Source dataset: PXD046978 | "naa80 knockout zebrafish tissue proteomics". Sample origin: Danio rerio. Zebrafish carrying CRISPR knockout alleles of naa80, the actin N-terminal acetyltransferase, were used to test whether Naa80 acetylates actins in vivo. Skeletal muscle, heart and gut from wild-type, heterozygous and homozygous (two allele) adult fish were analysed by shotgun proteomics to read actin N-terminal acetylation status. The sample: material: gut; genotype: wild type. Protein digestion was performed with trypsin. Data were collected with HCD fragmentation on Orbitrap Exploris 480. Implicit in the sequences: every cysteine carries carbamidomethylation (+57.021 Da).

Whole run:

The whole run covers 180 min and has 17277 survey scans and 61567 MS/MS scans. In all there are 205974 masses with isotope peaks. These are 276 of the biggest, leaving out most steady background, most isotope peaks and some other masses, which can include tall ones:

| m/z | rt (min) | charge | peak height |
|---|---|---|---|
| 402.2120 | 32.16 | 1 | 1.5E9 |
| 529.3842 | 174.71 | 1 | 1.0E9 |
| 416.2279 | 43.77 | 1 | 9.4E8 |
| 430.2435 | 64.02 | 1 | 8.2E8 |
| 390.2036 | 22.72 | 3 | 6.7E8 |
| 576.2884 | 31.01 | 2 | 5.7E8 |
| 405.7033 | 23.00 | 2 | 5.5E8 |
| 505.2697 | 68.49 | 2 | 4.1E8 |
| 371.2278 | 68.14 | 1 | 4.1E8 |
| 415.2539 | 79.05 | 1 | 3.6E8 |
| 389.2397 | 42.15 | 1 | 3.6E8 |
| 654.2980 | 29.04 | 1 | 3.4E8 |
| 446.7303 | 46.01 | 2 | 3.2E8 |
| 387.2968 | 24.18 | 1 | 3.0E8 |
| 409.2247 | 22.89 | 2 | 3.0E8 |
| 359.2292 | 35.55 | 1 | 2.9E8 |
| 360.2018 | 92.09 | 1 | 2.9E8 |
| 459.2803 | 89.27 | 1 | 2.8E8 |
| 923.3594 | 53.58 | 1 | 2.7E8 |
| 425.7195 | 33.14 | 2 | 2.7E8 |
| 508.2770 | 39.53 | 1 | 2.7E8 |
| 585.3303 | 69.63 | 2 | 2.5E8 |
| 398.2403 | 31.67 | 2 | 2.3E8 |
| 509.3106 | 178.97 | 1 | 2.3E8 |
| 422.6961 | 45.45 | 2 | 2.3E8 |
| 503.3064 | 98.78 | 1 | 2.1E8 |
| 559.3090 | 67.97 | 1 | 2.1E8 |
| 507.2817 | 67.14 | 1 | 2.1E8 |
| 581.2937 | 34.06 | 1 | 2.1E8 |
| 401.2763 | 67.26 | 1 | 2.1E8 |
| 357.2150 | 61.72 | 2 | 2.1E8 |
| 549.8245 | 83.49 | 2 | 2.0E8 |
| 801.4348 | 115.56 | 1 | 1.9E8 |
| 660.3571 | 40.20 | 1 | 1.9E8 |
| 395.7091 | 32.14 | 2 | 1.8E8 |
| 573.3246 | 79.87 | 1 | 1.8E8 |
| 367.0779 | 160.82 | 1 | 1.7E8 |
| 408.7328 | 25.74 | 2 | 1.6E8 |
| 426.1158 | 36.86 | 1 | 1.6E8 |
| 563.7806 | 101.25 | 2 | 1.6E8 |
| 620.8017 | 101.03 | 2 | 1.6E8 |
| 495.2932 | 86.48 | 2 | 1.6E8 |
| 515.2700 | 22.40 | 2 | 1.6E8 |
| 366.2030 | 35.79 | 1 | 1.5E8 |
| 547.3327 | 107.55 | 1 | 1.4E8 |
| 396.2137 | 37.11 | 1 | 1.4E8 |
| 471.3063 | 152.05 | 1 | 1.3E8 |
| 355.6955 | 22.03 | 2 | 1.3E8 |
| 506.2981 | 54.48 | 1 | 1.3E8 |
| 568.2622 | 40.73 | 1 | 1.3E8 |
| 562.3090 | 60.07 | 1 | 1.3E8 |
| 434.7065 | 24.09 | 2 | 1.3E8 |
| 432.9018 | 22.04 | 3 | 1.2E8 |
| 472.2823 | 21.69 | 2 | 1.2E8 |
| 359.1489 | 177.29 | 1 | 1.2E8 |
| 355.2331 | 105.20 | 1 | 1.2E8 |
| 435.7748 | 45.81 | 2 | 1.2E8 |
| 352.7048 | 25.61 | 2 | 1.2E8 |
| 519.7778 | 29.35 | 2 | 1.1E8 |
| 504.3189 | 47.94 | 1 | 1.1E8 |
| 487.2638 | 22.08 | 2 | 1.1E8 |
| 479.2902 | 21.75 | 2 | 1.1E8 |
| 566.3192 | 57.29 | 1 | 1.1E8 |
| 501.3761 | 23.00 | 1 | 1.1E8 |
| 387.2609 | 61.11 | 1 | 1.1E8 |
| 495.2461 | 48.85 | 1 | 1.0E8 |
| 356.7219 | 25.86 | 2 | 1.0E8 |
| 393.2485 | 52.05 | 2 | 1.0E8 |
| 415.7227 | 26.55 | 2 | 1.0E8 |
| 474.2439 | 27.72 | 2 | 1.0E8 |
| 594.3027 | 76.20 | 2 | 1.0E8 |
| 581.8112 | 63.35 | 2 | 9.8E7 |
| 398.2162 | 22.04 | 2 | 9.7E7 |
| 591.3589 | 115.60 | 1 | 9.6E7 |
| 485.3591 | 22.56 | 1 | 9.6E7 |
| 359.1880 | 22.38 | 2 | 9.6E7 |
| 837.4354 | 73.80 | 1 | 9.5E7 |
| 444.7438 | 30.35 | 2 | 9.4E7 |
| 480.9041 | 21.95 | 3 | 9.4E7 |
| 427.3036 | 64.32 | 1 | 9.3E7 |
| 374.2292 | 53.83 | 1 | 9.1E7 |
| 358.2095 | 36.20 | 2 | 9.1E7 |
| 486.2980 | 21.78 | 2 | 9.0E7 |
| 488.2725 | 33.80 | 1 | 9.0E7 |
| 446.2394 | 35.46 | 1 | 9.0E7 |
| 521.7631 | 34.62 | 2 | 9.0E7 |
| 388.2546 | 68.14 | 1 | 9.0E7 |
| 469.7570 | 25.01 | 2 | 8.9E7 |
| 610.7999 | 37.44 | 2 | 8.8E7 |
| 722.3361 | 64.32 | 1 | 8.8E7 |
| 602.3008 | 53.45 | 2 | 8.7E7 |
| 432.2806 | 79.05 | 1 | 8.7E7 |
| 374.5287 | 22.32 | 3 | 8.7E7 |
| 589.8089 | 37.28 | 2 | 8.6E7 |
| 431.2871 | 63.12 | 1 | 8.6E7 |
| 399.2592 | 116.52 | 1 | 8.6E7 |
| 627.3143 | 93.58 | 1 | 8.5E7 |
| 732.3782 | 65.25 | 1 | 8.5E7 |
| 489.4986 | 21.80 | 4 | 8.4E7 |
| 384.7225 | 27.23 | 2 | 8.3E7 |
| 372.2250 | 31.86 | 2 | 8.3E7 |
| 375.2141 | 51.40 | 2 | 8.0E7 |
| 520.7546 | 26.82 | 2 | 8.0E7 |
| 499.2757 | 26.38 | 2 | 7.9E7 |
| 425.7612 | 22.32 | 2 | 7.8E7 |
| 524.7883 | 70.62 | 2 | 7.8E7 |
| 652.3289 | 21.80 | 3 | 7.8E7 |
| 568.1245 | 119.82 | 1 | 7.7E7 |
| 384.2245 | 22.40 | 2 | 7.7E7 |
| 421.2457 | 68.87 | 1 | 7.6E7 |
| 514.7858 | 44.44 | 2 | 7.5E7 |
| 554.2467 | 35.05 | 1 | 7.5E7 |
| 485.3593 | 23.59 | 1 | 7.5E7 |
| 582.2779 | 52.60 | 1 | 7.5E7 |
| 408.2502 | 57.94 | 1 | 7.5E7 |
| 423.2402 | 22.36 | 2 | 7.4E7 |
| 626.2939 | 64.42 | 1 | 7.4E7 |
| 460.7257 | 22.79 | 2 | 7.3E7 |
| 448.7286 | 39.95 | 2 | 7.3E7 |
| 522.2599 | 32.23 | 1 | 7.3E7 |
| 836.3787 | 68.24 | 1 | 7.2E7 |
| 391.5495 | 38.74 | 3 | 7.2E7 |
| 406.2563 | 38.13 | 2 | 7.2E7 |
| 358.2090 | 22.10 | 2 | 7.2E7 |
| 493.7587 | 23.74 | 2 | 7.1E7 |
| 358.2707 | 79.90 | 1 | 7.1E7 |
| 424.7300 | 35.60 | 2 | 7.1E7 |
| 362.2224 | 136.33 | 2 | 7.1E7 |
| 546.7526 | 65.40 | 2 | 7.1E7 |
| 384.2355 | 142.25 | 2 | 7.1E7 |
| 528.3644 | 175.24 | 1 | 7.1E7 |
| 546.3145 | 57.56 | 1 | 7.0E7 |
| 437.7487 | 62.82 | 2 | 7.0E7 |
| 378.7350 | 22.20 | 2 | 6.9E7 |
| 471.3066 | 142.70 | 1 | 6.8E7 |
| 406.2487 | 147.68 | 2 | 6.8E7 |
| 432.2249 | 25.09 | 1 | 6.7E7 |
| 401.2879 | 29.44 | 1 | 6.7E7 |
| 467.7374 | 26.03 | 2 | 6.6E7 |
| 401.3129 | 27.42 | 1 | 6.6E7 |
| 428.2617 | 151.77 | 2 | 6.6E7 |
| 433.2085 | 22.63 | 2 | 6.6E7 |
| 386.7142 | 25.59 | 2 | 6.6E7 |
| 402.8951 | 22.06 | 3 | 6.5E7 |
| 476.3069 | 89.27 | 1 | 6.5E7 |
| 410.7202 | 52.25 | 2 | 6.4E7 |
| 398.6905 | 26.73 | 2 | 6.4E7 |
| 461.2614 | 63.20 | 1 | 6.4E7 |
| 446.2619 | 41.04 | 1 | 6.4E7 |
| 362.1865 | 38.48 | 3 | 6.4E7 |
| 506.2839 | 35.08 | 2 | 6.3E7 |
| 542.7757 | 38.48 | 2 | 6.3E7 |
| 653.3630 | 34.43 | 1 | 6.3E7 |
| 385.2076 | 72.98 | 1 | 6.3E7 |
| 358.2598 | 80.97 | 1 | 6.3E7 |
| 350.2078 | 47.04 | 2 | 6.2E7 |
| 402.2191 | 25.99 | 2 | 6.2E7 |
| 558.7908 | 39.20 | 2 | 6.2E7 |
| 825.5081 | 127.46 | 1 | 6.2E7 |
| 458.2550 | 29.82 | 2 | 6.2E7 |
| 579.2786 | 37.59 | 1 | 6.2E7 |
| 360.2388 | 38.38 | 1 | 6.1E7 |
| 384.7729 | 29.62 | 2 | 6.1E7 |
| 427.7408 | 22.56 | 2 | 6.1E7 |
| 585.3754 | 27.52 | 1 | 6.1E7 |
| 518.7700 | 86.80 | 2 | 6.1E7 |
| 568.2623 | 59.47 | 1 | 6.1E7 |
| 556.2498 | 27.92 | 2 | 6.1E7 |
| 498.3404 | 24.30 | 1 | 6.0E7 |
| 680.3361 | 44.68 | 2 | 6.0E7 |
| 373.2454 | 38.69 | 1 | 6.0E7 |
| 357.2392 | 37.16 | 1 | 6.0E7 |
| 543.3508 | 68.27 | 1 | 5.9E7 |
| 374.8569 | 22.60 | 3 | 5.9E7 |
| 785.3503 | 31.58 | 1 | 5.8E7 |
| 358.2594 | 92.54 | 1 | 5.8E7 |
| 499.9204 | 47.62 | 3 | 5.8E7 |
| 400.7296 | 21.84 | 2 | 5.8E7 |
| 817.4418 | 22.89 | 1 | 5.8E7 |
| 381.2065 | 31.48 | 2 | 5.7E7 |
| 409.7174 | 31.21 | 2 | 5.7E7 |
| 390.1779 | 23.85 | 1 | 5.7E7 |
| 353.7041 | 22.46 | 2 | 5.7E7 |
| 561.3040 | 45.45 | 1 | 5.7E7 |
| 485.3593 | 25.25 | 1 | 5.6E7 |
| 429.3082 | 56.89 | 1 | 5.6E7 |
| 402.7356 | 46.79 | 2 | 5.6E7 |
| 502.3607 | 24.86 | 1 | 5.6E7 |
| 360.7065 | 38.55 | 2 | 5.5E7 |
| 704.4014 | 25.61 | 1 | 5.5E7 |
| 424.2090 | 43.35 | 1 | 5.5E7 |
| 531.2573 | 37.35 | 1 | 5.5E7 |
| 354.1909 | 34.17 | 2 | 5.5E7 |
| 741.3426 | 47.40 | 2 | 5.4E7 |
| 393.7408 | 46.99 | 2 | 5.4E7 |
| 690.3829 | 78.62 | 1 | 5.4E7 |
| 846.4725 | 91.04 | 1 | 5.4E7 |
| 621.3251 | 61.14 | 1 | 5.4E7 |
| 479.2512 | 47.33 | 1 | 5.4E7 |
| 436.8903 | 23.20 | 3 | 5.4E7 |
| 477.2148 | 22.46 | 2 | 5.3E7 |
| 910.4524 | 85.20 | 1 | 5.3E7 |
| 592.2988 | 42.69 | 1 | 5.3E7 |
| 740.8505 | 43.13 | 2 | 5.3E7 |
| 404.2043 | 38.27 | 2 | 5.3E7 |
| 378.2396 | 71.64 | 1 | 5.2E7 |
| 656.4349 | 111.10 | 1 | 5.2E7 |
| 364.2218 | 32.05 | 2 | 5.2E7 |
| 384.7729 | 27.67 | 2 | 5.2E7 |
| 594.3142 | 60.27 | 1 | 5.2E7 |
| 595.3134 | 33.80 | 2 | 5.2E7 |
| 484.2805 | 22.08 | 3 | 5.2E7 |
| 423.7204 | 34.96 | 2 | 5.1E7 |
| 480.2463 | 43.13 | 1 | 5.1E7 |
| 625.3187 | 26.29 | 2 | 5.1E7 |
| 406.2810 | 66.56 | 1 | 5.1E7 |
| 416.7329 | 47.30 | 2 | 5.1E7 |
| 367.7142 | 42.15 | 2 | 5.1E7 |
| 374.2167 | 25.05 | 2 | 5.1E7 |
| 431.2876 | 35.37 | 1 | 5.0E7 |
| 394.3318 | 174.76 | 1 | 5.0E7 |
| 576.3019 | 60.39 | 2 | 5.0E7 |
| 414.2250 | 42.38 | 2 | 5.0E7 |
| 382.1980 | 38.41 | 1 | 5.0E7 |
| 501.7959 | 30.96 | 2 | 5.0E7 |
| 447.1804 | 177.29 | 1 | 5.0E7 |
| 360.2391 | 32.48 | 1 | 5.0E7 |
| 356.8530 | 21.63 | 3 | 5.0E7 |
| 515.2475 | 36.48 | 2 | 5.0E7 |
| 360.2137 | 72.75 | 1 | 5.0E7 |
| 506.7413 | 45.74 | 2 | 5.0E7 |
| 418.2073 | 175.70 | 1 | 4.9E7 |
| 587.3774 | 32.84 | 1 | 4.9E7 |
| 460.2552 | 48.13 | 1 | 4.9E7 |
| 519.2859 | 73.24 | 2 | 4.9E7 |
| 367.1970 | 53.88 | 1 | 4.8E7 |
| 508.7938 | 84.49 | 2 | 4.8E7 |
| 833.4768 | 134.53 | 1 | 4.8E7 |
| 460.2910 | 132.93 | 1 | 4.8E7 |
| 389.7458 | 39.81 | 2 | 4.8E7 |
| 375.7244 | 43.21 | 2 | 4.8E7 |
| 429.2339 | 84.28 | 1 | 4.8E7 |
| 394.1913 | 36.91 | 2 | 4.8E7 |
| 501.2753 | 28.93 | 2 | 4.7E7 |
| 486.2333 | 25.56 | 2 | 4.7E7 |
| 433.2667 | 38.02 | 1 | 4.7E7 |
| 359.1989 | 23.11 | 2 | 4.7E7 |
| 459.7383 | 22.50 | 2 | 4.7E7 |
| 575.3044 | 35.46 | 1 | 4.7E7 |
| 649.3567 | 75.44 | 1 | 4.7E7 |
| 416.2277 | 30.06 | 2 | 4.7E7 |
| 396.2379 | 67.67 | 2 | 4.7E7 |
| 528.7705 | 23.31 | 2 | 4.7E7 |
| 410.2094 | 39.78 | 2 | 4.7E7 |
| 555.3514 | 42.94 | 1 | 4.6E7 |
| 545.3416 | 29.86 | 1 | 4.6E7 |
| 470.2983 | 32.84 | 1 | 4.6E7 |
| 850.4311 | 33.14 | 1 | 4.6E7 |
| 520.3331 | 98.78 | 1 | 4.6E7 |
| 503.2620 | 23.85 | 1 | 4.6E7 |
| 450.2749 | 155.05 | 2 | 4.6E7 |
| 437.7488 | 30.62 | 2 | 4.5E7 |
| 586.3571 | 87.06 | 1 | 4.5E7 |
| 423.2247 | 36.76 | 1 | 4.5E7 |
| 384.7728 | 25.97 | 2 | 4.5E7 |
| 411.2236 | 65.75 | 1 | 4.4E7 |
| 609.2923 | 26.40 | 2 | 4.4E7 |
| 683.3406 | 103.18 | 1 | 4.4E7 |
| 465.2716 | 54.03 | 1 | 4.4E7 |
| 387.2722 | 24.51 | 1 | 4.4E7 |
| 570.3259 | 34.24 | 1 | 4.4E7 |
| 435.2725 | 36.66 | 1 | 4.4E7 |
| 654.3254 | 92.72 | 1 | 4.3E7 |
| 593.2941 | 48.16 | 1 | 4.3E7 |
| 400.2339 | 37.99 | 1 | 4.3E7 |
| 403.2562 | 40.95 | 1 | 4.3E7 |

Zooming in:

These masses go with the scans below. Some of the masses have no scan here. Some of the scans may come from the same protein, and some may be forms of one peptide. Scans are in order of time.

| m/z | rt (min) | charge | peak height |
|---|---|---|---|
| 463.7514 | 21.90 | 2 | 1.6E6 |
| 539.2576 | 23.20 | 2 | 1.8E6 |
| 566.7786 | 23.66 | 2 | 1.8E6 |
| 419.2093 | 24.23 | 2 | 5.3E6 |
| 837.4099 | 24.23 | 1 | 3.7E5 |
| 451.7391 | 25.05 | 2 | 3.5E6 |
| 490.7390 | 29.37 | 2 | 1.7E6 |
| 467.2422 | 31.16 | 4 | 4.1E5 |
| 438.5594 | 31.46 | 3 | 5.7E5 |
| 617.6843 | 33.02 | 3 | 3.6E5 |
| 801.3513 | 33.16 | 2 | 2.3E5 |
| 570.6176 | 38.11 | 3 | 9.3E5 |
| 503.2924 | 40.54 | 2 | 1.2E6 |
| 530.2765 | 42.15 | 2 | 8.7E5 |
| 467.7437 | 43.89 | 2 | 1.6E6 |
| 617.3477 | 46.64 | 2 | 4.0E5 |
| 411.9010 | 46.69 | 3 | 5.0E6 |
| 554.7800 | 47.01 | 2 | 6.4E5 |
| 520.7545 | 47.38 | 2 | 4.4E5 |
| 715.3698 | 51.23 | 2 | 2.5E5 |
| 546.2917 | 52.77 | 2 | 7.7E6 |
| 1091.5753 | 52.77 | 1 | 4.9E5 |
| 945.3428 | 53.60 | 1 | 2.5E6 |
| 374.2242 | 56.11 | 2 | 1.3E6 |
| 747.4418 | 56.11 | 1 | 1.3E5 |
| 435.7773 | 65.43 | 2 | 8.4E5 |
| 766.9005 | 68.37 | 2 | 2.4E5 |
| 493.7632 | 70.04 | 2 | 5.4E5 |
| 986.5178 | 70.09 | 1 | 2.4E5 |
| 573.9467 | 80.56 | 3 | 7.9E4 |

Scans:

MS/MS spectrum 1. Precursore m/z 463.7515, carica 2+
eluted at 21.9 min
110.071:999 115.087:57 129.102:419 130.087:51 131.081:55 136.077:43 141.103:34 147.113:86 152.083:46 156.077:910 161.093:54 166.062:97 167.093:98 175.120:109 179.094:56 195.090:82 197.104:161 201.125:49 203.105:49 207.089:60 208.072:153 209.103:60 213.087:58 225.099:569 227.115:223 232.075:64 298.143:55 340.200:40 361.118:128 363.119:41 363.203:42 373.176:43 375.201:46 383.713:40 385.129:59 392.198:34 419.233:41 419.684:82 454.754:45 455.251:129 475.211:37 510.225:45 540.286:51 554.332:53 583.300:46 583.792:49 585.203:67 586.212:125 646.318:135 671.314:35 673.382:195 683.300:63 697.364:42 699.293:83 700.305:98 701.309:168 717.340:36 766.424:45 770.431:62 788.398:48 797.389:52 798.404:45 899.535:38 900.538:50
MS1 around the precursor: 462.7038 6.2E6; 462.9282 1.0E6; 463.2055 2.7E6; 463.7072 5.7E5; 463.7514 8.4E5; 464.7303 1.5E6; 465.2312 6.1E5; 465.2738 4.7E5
Assigned peaks: {"precursor-NH3++": 455.251, "y2": 161.093, "b5": 554.332, "b7-NH3++": 375.201, "b7": 766.424, "precursor-H2O++": 454.754, "y8": 798.404, "y4": 373.176, "b8++": 419.233, "b7++": 383.713}
Sequences that fit: {"KKPEAPDAA": "toss-up"}
From: Monocarboxylate transporter 4-like (slc16a3a, A0A8M2BBA0), if the peptide is right

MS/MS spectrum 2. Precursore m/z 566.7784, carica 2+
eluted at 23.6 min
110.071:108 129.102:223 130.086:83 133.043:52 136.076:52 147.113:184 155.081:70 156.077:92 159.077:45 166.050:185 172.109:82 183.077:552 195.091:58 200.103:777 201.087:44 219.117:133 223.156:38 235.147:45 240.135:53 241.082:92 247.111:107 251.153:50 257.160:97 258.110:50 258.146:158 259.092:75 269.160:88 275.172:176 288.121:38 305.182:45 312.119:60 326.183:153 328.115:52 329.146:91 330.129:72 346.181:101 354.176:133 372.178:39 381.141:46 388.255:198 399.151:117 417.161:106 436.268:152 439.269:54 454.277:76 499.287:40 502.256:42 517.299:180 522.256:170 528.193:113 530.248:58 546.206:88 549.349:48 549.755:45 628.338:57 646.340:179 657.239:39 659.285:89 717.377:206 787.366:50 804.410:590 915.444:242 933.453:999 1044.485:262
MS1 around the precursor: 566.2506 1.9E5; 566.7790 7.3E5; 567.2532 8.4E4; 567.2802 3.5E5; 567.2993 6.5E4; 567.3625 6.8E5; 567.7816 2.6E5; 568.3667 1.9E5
Assigned peaks: {"y8": 933.453, "b2": 200.103, "y7": 804.410, "b2-NH3": 183.077, "y9-NH3": 1044.485, "y8-H2O": 915.444, "y1-H2O": 129.102, "y6": 717.377, "y3": 388.255, "y1": 147.113, "y4": 517.299, "y5": 646.340, "y2": 275.172, "y9-H2O++": 522.256, "y2-NH3": 258.146, "b4-NH3": 399.151, "ESAE internal": 417.161, "y2-H2O": 257.160, "EE-H2O internal": 241.082, "b3": 329.146, "y1-NH3": 130.086, "a2": 172.109, "EE internal": 259.092, "AEE internal": 330.129, "b3-NH3": 312.119, "QE internal": 258.110, "SA internal": 159.077, "AE internal": 201.087, "y4-H2O": 499.287, "EEL internal": 372.178, "ESA internal": 288.121}
Sequences that fit: {"AQESAEELQK": "near certain"}
From: ADP-ribosylation factor (arf4a, Q6DC20)

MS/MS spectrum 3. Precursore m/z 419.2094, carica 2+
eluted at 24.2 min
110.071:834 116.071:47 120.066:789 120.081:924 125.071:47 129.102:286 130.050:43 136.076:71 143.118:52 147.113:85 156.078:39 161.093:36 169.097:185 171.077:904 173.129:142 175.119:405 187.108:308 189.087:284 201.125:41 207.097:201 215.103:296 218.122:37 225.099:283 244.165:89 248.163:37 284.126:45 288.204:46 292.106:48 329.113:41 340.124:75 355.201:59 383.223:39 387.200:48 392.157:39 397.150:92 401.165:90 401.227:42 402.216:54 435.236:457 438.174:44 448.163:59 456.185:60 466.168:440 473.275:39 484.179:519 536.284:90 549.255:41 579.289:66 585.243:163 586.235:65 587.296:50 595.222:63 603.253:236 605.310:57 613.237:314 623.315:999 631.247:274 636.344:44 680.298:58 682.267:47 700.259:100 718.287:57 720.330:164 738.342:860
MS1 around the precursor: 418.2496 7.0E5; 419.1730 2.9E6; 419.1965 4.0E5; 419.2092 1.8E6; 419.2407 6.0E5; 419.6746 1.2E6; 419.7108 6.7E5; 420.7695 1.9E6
Assigned peaks: {"y5": 623.315, "y6": 738.342, "y3": 435.236, "y1": 175.119, "a2": 187.108, "b2": 215.103, "y6-H2O": 720.330, "DSTP internal": 401.165, "y4": 536.284, "imm. Y": 136.076, "y5-H2O": 605.310, "b3-H2O": 284.126}
Sequences that fit: {"VDSTPYR": "near certain"}
From: Small ribosomal subunit protein eS8 (rps8, P62247)

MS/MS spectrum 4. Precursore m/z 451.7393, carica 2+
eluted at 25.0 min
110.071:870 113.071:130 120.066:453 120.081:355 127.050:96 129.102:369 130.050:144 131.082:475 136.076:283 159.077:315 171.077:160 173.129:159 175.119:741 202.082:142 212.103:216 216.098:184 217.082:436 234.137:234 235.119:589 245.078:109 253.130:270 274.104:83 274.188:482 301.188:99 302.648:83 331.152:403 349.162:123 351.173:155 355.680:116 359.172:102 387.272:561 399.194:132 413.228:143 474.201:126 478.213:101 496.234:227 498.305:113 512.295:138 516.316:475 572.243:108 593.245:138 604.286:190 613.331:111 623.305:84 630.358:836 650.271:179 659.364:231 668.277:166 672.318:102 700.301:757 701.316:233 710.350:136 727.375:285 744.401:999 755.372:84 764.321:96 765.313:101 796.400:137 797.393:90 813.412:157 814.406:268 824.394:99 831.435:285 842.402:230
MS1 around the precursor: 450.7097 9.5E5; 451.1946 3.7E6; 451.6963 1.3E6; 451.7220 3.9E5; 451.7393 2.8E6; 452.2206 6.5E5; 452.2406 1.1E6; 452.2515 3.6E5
Assigned peaks: {"y6": 744.401, "y5": 630.358, "y1": 175.119, "y3": 387.272, "y2": 274.188, "a2": 131.082, "y4": 516.316, "b2": 159.077, "y7": 831.435, "y6-NH3": 727.375, "y7-NH3": 814.406, "b7-H2O": 710.350, "y4-H2O": 498.305, "y5-NH3": 613.331}
Sequences that fit: {"ASNNELVR": "near certain"}
From: Small ribosomal subunit protein eS8 (rps8, P62247)

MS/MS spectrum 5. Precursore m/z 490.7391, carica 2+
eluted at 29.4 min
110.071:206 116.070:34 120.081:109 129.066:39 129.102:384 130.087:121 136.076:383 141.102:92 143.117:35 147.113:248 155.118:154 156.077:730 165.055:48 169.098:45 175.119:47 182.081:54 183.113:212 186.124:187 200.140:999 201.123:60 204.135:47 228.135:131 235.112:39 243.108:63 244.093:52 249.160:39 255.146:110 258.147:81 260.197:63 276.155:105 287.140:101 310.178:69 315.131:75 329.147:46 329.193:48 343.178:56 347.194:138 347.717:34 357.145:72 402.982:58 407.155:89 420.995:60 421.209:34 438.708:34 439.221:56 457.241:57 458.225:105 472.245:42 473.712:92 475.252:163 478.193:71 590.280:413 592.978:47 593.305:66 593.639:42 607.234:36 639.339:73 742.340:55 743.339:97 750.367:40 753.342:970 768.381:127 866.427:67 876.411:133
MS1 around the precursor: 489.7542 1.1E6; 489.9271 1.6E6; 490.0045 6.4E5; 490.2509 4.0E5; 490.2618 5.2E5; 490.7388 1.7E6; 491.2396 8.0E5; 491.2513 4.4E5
Assigned peaks: {"a2": 200.140, "y6": 753.342, "y5": 590.280, "y1-H2O": 129.102, "imm. Y": 136.076, "y1": 147.113, "y4": 475.252, "y3": 347.194, "b2": 228.135, "y1-NH3": 130.087, "y4-NH3": 458.225, "y2": 276.155, "YDQ internal": 407.155, "y2-H2O": 258.147, "DQA internal": 315.131, "YDQA internal": 478.193, "y7": 866.427, "y4-H2O": 457.241, "DQ internal": 244.093, "QAE internal": 329.147}
Sequences that fit: {"NLYDQAEK": "near certain"}
From: 26S proteasome non-ATPase regulatory subunit 3 (psmd3, Q6NYV1)

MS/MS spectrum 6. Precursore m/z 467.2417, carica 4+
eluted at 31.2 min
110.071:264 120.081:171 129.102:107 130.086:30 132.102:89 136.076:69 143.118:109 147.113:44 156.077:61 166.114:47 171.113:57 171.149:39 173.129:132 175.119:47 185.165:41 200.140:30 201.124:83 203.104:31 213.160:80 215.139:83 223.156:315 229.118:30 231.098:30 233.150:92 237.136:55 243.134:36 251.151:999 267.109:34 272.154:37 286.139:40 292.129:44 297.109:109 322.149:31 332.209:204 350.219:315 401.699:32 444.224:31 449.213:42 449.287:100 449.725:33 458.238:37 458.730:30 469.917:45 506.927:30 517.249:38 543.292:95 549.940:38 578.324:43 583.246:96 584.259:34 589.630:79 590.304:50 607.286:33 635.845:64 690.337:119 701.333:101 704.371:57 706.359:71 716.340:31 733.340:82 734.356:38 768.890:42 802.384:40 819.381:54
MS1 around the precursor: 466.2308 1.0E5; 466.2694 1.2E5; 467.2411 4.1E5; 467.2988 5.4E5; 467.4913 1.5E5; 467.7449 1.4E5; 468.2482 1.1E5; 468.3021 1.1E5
Assigned peaks: {"imm. H": 110.071, "a2": 173.129, "b2": 201.124, "y15+++": 589.630, "y11++": 635.845, "y12++": 704.371, "y2++": 166.114, "y1": 175.119, "y12+++": 469.917, "y10++": 578.324, "y13++": 768.890, "y4++": 272.154}
Sequences that fit: {"VTEEHDTAIVVEPDRR": "very likely"}
From: Fructose-1,6-bisphosphatase 1a isoform X1 (fbp1a, A0AC58JHQ4)

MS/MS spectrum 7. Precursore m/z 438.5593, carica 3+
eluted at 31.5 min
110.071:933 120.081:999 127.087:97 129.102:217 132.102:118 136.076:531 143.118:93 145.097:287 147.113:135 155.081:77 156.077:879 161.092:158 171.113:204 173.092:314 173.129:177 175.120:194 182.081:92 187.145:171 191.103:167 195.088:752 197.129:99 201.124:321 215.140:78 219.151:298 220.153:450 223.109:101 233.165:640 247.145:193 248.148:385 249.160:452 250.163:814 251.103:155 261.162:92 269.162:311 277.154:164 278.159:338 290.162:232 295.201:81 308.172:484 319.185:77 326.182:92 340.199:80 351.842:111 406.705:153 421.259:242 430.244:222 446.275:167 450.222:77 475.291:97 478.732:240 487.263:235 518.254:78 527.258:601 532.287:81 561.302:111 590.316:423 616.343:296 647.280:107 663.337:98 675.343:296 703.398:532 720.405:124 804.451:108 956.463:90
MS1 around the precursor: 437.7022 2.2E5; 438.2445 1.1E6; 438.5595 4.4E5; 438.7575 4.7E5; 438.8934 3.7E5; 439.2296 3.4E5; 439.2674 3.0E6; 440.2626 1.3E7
Assigned peaks: {"imm. F": 120.081, "imm. H": 110.071, "a2": 233.165, "y10++": 527.258, "y6": 675.343, "y9++": 478.732, "y1": 175.120, "y4": 446.275, "y7++": 406.705, "y10+++": 351.842, "y5": 561.302, "b2": 261.162, "y9": 956.463, "b3-H2O": 340.199, "y10-H2O++": 518.254, "y8++": 450.222}
Sequences that fit: {"FIPGSHNDGITR": "near certain"}
From: Phytanoyl-CoA dioxygenase domain-containing protein 1 (phyhd1, Q5U3U0)

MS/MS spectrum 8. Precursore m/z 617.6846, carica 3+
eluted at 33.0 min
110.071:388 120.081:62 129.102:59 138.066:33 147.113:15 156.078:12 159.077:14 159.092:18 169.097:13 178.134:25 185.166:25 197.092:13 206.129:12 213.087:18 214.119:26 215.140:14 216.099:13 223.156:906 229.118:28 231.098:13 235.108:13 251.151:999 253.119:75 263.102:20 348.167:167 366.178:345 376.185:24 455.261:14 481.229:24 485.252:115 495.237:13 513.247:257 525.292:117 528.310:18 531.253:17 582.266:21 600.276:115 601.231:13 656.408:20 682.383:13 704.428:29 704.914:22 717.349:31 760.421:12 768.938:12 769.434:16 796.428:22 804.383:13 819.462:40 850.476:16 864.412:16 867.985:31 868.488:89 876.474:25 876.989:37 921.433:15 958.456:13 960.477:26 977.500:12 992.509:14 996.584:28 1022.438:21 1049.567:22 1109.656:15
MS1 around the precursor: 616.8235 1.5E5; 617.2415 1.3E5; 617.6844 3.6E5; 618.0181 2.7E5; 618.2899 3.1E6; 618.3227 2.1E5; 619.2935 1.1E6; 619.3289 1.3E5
Assigned peaks: {"y8": 868.488, "y1-H2O": 129.102, "y15++": 819.462, "y16-NH3++": 867.985, "y13++": 704.428, "y9": 996.584, "b2": 214.119, "y16++": 876.474, "b15++": 796.428, "y6": 656.408, "y5": 528.310, "y14++ isotope": 769.434, "y8-H2O": 850.476, "y1": 147.113, "y10": 1109.656, "b2-NH3": 197.092, "y14-NH3++": 760.421, "y14++": 768.938}
Sequences that fit: {"VNTEGQLIKPDKPNGIK": "very likely"}
From: UDP-N-acetylhexosamine pyrophosphorylase (uap1, A0A0R4INK2)

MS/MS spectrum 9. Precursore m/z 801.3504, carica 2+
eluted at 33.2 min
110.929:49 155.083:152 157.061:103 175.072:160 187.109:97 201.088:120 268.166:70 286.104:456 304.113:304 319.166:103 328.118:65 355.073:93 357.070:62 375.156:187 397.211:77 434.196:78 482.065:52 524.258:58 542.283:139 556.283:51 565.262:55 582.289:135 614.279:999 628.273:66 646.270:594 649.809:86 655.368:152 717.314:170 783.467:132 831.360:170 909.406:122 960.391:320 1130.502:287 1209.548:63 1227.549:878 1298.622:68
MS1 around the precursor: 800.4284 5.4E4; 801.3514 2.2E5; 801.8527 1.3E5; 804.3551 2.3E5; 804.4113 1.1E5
Assigned peaks: {"y12++": 614.279, "y12": 1227.549, "y6": 646.270, "b3-H2O": 286.104, "y9": 960.391, "b3": 304.113, "y11": 1130.502, "b4": 375.156, "y7": 717.314, "y8": 831.360, "b2": 175.072, "PG internal": 155.083, "PGIENA internal": 582.289, "EA internal": 201.088, "b2-H2O": 157.061, "y3": 319.166, "y13++": 649.809, "y4": 434.196, "PGIE internal": 397.211, "PGI internal": 268.166, "y6-H2O": 628.273, "PDD internal": 328.118, "y12-H2O": 1209.548}
Sequences that fit: {"SSEAPGIENAPDDGDK": "near certain"}
From: Monocarboxylate transporter 4-like (slc16a3a, A0A8M2BBA0)

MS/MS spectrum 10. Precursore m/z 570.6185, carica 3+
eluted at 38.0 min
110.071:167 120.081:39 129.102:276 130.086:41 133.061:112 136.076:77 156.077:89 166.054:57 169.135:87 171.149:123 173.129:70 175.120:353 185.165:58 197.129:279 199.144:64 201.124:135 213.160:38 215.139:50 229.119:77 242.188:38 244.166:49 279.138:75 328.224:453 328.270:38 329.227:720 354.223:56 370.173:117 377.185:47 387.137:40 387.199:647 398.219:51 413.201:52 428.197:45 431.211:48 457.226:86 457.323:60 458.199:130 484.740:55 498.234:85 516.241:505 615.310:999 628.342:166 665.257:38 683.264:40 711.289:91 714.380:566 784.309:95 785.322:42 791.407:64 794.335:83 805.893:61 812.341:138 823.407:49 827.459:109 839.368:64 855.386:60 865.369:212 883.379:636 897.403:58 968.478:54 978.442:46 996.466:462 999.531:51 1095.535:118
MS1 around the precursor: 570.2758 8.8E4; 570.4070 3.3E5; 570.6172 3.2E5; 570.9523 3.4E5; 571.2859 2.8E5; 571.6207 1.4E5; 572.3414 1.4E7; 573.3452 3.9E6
Assigned peaks: {"y5": 615.310, "y3": 387.199, "b8": 883.379, "y6": 714.380, "y4": 516.241, "b9": 996.466, "y1": 175.120, "b8-H2O": 865.369, "imm. H": 110.071, "b7": 812.341, "b2": 201.124, "VV-CO internal": 171.149, "b10": 1095.535, "y3-NH3": 370.173, "y7": 827.459, "b6": 711.289, "y4-H2O": 498.234, "b7-H2O": 794.335, "VE internal": 229.119, "a2": 173.129, "VV internal": 199.144, "y14++": 805.893, "a8": 855.386, "IV-CO internal": 185.165, "IV internal": 213.160}
Sequences that fit: {"VTEEHDTAIVVEPDR": "near certain"}
From: Fructose-1,6-bisphosphatase 1a isoform X1 (fbp1a, A0AC58JHQ4)

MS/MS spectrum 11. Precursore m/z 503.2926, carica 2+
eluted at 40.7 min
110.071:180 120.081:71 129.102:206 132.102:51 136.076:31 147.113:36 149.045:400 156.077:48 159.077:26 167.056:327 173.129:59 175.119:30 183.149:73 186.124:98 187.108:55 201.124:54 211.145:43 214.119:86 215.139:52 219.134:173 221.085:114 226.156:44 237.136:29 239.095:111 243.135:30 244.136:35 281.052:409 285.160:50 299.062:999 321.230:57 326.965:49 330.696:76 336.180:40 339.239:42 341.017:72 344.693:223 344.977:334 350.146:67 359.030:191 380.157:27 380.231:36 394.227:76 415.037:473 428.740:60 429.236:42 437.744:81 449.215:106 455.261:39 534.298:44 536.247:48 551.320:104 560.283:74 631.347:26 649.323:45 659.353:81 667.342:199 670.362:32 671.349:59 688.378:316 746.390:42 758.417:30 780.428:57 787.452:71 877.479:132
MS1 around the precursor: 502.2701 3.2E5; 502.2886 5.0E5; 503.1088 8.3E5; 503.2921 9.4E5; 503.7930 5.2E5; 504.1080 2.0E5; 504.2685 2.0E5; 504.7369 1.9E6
Assigned peaks: {"b6": 688.378, "b6++": 344.693, "y6": 667.342, "imm. H": 110.071, "y2": 219.134, "y8": 877.479, "PDHV internal": 449.215, "b5": 551.320, "PLPDHV internal": 659.353, "b8++": 437.744, "b7++": 394.227, "PLPDH internal": 560.283, "b7": 787.452, "PDH internal": 350.146, "b8-H2O++": 428.740, "b6-NH3": 671.349, "y7": 780.428, "b3-H2O": 321.230, "y2-H2O": 201.124, "y1": 132.102, "PDHVS internal": 536.247, "b2": 226.156, "b5-NH3": 534.298, "b3": 339.239, "b6-NH3++": 336.180, "y4": 455.261, "b6-H2O": 670.362}
Sequences that fit: {"KPLPDHVSI": "near certain"}
From: DNA-(apurinic or apyrimidinic site) lyase (rps3, Q7ZVD9)

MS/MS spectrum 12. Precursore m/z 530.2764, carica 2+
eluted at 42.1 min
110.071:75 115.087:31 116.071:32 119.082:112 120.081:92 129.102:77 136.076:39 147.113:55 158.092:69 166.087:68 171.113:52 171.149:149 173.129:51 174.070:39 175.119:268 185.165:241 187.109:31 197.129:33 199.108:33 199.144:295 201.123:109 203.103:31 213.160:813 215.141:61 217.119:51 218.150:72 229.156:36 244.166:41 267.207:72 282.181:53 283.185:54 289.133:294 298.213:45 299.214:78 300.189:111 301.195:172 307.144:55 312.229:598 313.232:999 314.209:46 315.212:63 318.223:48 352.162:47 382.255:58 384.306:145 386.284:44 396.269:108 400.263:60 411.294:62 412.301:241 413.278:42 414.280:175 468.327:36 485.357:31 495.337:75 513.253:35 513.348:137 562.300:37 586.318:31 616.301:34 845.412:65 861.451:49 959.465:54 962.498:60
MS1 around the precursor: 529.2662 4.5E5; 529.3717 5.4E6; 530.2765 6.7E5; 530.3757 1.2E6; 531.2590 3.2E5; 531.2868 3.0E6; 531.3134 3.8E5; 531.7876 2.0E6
Assigned peaks: {"y2-H2O": 289.133, "y1-H2O": 129.102, "y9": 962.498, "y2": 307.144, "y1": 147.113, "a2": 171.113, "y8": 861.451, "y5": 562.300, "b2": 199.108}
Sequences that fit: {"PTEAVGVVCK": "toss-up"}
From: UDP-N-acetylhexosamine pyrophosphorylase (uap1, A0A0R4INK2), if the peptide is right

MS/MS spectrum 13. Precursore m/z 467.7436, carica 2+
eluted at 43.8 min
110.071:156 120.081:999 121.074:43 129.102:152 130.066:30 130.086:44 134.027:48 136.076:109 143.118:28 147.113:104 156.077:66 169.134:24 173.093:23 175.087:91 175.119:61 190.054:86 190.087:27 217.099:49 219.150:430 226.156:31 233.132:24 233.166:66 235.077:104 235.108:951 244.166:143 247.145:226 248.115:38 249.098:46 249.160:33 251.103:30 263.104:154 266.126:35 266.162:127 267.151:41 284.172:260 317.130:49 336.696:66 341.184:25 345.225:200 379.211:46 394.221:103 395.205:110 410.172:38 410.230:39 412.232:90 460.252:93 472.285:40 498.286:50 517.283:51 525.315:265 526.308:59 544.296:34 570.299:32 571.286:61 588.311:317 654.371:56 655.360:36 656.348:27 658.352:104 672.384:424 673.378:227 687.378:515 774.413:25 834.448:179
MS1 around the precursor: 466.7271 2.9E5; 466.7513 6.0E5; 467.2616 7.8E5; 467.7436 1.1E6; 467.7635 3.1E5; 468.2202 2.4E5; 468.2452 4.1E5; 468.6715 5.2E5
Assigned peaks: {"imm. F": 120.081, "a2": 235.108, "y5": 672.384, "y4": 525.315, "y2": 284.172, "imm. H": 110.071, "b2": 263.104, "y1-H2O": 129.102, "y2-H2O": 266.162, "y3-NH3": 395.205, "y1": 147.113, "y3-H2O": 394.221, "y3": 412.232, "y5++": 336.696, "IQH internal": 379.211, "y1-NH3": 130.086, "y6++": 410.230, "b3": 410.172, "y5-NH3": 655.360, "QH internal": 266.126}
Sequences that fit: {"DFFIQHK": "near certain"}
From: UDP-N-acetylhexosamine pyrophosphorylase (uap1, A0A0R4INK2)

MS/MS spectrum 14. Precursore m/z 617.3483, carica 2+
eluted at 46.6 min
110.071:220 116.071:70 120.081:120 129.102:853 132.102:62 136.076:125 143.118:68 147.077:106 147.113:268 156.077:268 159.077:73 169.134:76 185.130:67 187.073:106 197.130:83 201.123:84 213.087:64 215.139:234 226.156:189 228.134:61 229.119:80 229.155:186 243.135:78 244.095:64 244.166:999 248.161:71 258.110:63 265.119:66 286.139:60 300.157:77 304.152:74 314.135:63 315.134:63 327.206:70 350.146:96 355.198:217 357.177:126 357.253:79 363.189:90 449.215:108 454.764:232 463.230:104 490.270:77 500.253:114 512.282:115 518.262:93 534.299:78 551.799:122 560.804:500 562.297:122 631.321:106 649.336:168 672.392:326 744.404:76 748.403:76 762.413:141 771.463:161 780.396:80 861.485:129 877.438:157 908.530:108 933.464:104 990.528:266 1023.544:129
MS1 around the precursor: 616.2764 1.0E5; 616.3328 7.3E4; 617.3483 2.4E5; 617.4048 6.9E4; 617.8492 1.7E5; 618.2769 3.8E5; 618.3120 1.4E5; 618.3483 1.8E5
Assigned peaks: {"y2": 244.166, "y1-H2O": 129.102, "y10++": 560.804, "y6": 672.392, "y1": 147.113, "b9": 990.528, "y8++": 454.764, "imm. H": 110.071, "y3-H2O": 355.198, "y2-H2O": 226.156, "b6": 649.336, "y7": 771.463, "b7": 762.413, "b8": 861.485, "y9": 1023.544, "b5": 562.297, "y10-H2O++": 551.799, "y9++": 512.282, "PDHV internal": 449.215, "y8": 908.530, "b6-H2O": 631.321, "b4": 463.230, "PDH internal": 350.146, "SI internal": 201.123, "VE internal": 229.119, "b7-H2O": 744.404, "PD internal": 213.087}
Sequences that fit: {"LPDHVSIVEPK": "near certain"}
From: DNA-(apurinic or apyrimidinic site) lyase (rps3, Q7ZVD9)

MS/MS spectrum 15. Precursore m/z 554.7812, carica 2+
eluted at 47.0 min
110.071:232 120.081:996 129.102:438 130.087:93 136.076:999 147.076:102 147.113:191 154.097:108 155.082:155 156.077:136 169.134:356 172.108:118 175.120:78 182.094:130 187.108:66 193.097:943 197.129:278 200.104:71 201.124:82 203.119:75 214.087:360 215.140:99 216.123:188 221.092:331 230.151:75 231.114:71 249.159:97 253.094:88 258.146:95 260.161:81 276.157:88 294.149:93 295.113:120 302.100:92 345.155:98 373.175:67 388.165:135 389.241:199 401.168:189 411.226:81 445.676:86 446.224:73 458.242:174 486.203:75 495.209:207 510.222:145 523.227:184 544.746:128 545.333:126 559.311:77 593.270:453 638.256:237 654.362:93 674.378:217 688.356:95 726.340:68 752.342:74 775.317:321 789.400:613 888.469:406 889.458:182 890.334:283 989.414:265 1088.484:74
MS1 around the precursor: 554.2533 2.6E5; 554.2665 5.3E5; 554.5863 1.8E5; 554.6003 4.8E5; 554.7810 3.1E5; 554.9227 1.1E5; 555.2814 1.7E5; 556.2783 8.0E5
Assigned peaks: {"imm. Y": 136.076, "a2": 193.097, "y7": 789.400, "y1-H2O": 129.102, "y8": 888.469, "b2": 221.092, "y6": 674.378, "y3": 389.241, "y1": 147.113, "VDEG internal": 401.168, "y5": 545.333, "y2-H2O": 258.146, "y1-NH3": 130.087, "DEG internal": 302.100, "y2": 276.157}
Sequences that fit: {"GYVDEGVIEK": "near certain"}
From: Pseudouridylate synthase 1 homolog (pus1, F1QWW1)
Looks chimeric with: QAYLPVVDHDTCSR, 3+, precursor 554.27. Ions: y1 175.120, b2 200.104, y4 523.227, y5 638.256, y6 775.317, y8 989.414, y9 1088.484

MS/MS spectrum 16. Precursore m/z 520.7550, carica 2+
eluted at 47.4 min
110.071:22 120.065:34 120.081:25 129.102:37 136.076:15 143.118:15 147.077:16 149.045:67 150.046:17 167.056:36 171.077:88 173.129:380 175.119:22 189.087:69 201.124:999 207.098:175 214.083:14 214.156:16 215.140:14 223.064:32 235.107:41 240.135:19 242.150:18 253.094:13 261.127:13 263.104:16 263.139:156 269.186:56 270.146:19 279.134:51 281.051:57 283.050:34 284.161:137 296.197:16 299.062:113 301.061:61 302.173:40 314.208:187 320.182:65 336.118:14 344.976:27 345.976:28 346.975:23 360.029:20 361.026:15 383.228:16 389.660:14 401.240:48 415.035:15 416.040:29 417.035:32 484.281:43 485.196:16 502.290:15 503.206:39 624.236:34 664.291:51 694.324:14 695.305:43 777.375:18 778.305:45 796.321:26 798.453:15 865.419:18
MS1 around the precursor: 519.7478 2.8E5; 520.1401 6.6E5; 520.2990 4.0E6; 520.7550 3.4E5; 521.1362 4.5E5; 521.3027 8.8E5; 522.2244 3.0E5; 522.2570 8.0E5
Assigned peaks: {"b8-H2O": 778.305, "b6": 624.236, "b8": 796.321, "imm. H": 110.071, "b8-H2O++": 389.660, "b2": 253.094}
Sequences that fit: {"HDADGQATLL": "long shot"}
From: 26S proteasome non-ATPase regulatory subunit 3 (psmd3, Q6NYV1), if the peptide is right

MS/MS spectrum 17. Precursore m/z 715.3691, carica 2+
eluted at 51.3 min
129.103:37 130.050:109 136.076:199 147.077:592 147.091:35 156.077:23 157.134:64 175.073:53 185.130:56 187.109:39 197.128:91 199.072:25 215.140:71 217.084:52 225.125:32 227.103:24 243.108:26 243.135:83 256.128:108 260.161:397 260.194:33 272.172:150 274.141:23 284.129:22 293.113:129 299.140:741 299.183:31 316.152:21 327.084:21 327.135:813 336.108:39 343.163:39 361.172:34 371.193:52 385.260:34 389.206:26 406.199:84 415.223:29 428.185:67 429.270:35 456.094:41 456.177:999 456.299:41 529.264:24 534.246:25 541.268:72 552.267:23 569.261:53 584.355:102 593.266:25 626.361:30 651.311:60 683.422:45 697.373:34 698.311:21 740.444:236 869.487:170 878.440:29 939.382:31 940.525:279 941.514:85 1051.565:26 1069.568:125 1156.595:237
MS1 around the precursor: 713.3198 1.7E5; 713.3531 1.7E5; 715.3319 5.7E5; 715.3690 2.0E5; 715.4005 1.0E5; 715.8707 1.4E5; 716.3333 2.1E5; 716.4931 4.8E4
Assigned peaks: {"a2": 147.077, "y9": 940.525, "y11": 1156.595, "y7": 740.444, "y8": 869.487, "y2": 272.172, "y10": 1069.568, "b3-H2O": 256.128, "y5": 584.355, "b2": 175.073, "y6": 683.422, "y4": 456.299, "b4-H2O": 343.163, "y3": 385.260, "b4": 361.172, "y10-H2O": 1051.565, "b3": 274.141, "VSE internal": 316.152}
Sequences that fit: {"SSVSEAEGVQALPR": "near certain"}
From: Nucleolar protein 11-like (nol11, Q4V9P9)

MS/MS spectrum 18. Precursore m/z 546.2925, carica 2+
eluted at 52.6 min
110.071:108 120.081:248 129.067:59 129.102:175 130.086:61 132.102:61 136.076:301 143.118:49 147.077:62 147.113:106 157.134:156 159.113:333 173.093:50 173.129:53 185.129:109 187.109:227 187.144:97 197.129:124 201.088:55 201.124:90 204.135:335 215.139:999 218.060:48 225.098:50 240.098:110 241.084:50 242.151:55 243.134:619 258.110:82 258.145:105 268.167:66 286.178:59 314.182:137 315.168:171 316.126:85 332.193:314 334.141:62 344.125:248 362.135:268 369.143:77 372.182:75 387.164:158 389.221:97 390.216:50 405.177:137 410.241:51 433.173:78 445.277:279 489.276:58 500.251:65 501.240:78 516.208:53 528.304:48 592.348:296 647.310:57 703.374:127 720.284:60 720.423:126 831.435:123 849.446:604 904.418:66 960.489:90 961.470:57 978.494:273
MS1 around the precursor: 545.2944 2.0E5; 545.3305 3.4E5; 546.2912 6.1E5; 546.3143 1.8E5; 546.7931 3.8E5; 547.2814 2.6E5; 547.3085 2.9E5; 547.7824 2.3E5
Assigned peaks: {"a2": 215.139, "b2": 243.134, "y7": 849.446, "y2": 204.135, "y3": 332.193, "y5": 592.348, "y4": 445.277, "y8": 978.494, "imm. F": 120.081, "y2-NH3": 187.109, "y1-H2O": 129.102, "y3-NH3": 315.168, "EQF-H2O internal": 387.164, "EQF internal": 405.177, "y3-H2O": 314.182, "y6-NH3": 703.374, "y7-H2O": 831.435, "EQ-H2O internal": 240.098, "y1": 147.113, "QFL internal": 389.221, "y8-H2O": 960.489, "EQ internal": 258.110, "b3": 372.182, "y1-NH3": 130.086, "y8-NH3": 961.470, "b5": 647.310, "LQ internal": 242.151}
Sequences that fit: {"LEEQFLQGK": "near certain"}
From: Small ribosomal subunit protein eS8 (rps8, P62247)

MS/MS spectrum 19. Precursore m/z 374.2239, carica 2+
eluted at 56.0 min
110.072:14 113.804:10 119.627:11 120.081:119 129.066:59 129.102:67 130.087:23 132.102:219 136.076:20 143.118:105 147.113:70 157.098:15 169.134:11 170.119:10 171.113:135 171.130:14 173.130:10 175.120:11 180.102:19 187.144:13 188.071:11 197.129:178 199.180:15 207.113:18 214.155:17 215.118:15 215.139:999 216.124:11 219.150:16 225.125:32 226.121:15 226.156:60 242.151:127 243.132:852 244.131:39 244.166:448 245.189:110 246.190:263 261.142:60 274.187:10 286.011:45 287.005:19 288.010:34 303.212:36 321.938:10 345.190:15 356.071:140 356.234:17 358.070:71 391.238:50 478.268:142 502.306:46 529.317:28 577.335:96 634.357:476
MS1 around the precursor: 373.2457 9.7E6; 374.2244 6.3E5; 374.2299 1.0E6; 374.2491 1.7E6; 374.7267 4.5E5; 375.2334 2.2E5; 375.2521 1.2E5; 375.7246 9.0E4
Assigned peaks: {"y6": 634.357, "y2": 244.166, "y4": 478.268, "b2": 171.113, "imm. F": 120.081, "a2": 143.118, "y5": 577.335, "y1": 147.113, "y1-H2O": 129.102, "y2-H2O": 226.156, "y3": 391.238, "GVS internal": 244.131, "y1-NH3": 130.087, "GVS-H2O internal": 226.121}
Sequences that fit: {"LGVSFPK": "near certain"}
From: UDP-N-acetylhexosamine pyrophosphorylase (uap1, A0A0R4INK2)

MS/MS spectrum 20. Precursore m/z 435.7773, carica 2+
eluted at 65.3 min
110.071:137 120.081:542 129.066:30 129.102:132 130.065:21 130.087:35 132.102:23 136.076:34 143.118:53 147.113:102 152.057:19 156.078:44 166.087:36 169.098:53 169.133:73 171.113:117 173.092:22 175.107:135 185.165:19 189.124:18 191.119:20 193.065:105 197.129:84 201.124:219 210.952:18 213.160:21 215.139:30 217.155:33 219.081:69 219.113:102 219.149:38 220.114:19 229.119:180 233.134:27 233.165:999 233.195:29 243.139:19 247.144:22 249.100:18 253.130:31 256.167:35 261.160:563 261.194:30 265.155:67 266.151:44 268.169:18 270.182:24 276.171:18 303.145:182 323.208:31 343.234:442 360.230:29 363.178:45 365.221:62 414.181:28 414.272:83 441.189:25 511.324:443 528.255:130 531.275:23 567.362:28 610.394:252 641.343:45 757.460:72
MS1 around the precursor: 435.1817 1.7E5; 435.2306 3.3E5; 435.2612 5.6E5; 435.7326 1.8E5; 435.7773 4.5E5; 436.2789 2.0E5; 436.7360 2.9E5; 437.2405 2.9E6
Assigned peaks: {"a2": 233.165, "b2": 261.160, "imm. F": 120.081, "y5": 511.324, "y3": 343.234, "y6": 610.394, "y1-H2O": 129.102, "y1": 147.113, "VP internal": 197.129, "y4": 414.272, "VP-CO internal": 169.133, "y7": 757.460, "VPAP internal": 365.221, "PA internal": 169.098, "PAP internal": 266.151, "FV-CO internal": 219.149, "y1-NH3": 130.087, "y5++": 256.167, "b3": 360.230, "FV internal": 247.144}
Sequences that fit: {"LFVPAPVK": "near certain"}
From: Phytanoyl-CoA dioxygenase domain-containing protein 1 (phyhd1, Q5U3U0)

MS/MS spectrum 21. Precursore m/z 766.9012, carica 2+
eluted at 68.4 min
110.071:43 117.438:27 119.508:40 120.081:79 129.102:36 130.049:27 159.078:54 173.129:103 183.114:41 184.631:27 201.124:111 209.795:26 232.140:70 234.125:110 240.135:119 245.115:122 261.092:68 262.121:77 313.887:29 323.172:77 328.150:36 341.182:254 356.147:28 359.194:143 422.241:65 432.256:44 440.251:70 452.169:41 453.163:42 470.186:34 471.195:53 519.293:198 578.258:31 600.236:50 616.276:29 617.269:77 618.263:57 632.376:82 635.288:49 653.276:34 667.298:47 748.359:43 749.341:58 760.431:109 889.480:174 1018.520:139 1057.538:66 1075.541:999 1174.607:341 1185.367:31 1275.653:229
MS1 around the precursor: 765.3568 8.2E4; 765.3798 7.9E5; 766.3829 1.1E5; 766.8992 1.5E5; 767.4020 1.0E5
Assigned peaks: {"y10": 1075.541, "y11": 1174.607, "b4-H2O": 341.182, "y12": 1275.653, "y5": 519.293, "y8": 889.480, "b4": 359.194, "y9": 1018.520, "b3-H2O": 240.135, "VT internal": 201.124, "y7": 760.431, "VT-CO internal": 173.129, "y6": 632.376, "y2": 232.140, "b5-H2O": 440.251, "y10-H2O": 1057.538, "b2": 159.078, "y4": 432.256, "VT-H2O internal": 183.114}
Sequences that fit: {"ASVTVGEEQISSIGR": "near certain"}
From: D-aminoacyl-tRNA deacylase 1 (dtd1, F1QGC8)

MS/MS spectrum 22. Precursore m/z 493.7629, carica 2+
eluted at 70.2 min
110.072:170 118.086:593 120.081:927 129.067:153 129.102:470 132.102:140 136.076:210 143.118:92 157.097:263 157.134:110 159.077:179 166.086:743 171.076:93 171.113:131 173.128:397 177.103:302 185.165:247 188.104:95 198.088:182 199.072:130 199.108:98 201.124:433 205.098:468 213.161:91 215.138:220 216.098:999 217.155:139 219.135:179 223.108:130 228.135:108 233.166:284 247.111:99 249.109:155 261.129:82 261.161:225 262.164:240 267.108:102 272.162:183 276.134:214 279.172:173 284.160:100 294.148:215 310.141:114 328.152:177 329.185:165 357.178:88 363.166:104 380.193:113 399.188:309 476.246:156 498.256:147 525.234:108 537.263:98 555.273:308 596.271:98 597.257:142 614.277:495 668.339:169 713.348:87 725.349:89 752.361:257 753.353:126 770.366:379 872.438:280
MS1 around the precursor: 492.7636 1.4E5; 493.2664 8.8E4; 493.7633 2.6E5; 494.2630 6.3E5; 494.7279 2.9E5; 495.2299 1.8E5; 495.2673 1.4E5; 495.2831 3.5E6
Assigned peaks: {"b2": 216.098, "y1": 118.086, "b6": 614.277, "b8": 770.366, "PTEA internal": 399.188, "b8-H2O": 752.361, "b2-H2O": 198.088, "PTE internal": 328.152, "PTEAV internal": 498.256, "b6-NH3": 597.257, "y2": 217.155, "b2-NH3": 199.072, "PTE-H2O internal": 310.141, "AVG internal": 228.135, "b5-H2O": 525.234, "b6-H2O": 596.271, "a2": 188.104, "EAVG internal": 357.178, "b7": 713.348}
Sequences that fit: {"TNPTEAVGVV": "near certain"}
From: UDP-N-acetylhexosamine pyrophosphorylase (uap1, A0A0R4INK2)

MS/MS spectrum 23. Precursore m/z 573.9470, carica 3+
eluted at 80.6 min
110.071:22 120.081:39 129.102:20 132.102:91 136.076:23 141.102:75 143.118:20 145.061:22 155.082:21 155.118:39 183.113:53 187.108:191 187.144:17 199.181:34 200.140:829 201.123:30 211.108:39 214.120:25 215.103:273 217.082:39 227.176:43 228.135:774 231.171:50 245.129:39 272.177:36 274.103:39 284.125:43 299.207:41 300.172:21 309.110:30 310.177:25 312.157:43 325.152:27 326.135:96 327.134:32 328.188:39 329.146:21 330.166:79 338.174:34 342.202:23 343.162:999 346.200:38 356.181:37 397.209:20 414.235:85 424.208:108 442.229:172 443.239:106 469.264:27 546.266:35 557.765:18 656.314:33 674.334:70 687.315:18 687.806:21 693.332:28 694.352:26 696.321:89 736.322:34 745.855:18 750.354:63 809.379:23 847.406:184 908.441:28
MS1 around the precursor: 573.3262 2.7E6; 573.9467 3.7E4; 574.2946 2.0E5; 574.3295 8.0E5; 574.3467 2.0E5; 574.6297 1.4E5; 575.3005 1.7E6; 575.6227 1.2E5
Assigned peaks: {"y11++": 674.334, "imm. F": 120.081, "b3": 274.103, "y7": 908.441, "y5": 694.352, "y6": 809.379, "b2": 145.061}
Sequences that fit: {"SGEVPDNIVDKFEDR": "very likely"}
From: Complement component 8, gamma polypeptide (c8g, Q6P5J2)

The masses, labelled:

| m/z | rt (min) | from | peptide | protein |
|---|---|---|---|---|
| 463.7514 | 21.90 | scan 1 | KKPEAPDAA (only a guess) | slc16a3a, if the peptide is right |
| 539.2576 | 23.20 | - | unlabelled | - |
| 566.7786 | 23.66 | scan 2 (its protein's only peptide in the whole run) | AQESAEELQK | arf4a (rests on one peptide) |
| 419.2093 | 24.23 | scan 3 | VDSTPYR | rps8 |
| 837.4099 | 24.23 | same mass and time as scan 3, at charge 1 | VDSTPYR | rps8 |
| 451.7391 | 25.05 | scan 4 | ASNNELVR | rps8 |
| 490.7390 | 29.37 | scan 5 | NLYDQAEK | psmd3 |
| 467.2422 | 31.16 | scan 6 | VTEEHDTAIVVEPDRR | fbp1a |
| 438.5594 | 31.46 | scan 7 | FIPGSHNDGITR | phyhd1 |
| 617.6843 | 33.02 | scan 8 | VNTEGQLIKPDKPNGIK | uap1 |
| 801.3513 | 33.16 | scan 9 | SSEAPGIENAPDDGDK | slc16a3a |
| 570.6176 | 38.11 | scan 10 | VTEEHDTAIVVEPDR | fbp1a |
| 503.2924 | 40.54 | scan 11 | KPLPDHVSI | rps3 |
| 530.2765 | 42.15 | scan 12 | PTEAVGVVCK (only a guess) | uap1, if the peptide is right |
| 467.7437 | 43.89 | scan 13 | DFFIQHK | uap1 |
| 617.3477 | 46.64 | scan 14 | LPDHVSIVEPK | rps3 |
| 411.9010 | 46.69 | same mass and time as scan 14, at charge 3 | LPDHVSIVEPK | rps3 |
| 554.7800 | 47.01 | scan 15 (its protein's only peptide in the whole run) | GYVDEGVIEK | pus1 (rests on one peptide) |
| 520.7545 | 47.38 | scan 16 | HDADGQATLL (only a guess) | psmd3, if the peptide is right |
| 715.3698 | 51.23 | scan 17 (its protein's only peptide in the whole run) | SSVSEAEGVQALPR | nol11 (rests on one peptide) |
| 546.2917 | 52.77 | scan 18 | LEEQFLQGK | rps8 |
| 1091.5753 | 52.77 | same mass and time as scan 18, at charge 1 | LEEQFLQGK | rps8 |
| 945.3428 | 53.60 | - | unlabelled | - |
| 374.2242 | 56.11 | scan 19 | LGVSFPK | uap1 |
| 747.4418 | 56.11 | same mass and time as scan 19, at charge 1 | LGVSFPK | uap1 |
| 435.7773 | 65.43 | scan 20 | LFVPAPVK | phyhd1 |
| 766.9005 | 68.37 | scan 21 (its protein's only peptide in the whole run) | ASVTVGEEQISSIGR | dtd1 (rests on one peptide) |
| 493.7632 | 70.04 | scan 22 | TNPTEAVGVV | uap1 |
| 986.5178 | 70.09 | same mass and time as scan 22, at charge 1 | TNPTEAVGVV | uap1 |
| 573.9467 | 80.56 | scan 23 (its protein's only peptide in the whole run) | SGEVPDNIVDKFEDR | c8g (rests on one peptide) |

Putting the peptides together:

- Scans 3, 4 and 18: 3 peptides of Small ribosomal subunit protein eS8 (rps8, P62247). These scans cover residues 85-92, 104-110 and 162-170 of its 208 residues.
- Scans 6 and 10: 2 peptides of Fructose-1,6-bisphosphatase 1a isoform X1 (fbp1a, A0AC58JHQ4). These scans cover residues 96-111 of its 337 residues.
- Scans 7 and 20: 2 peptides of Phytanoyl-CoA dioxygenase domain-containing protein 1 (phyhd1, Q5U3U0). These scans cover residues 189-200 and 226-233 of its 291 residues.
- Scans 8, 13, 19 and 22: 4 peptides of UDP-N-acetylhexosamine pyrophosphorylase (uap1, A0A0R4INK2). These scans cover residues 115-121, 175-181, 282-291 and 360-376 of its 518 residues. Scan 12 may belong here too.
- Scans 11 and 14: 2 peptides of DNA-(apurinic or apyrimidinic site) lyase (rps3, Q7ZVD9). These scans cover residues 202-214 of its 245 residues.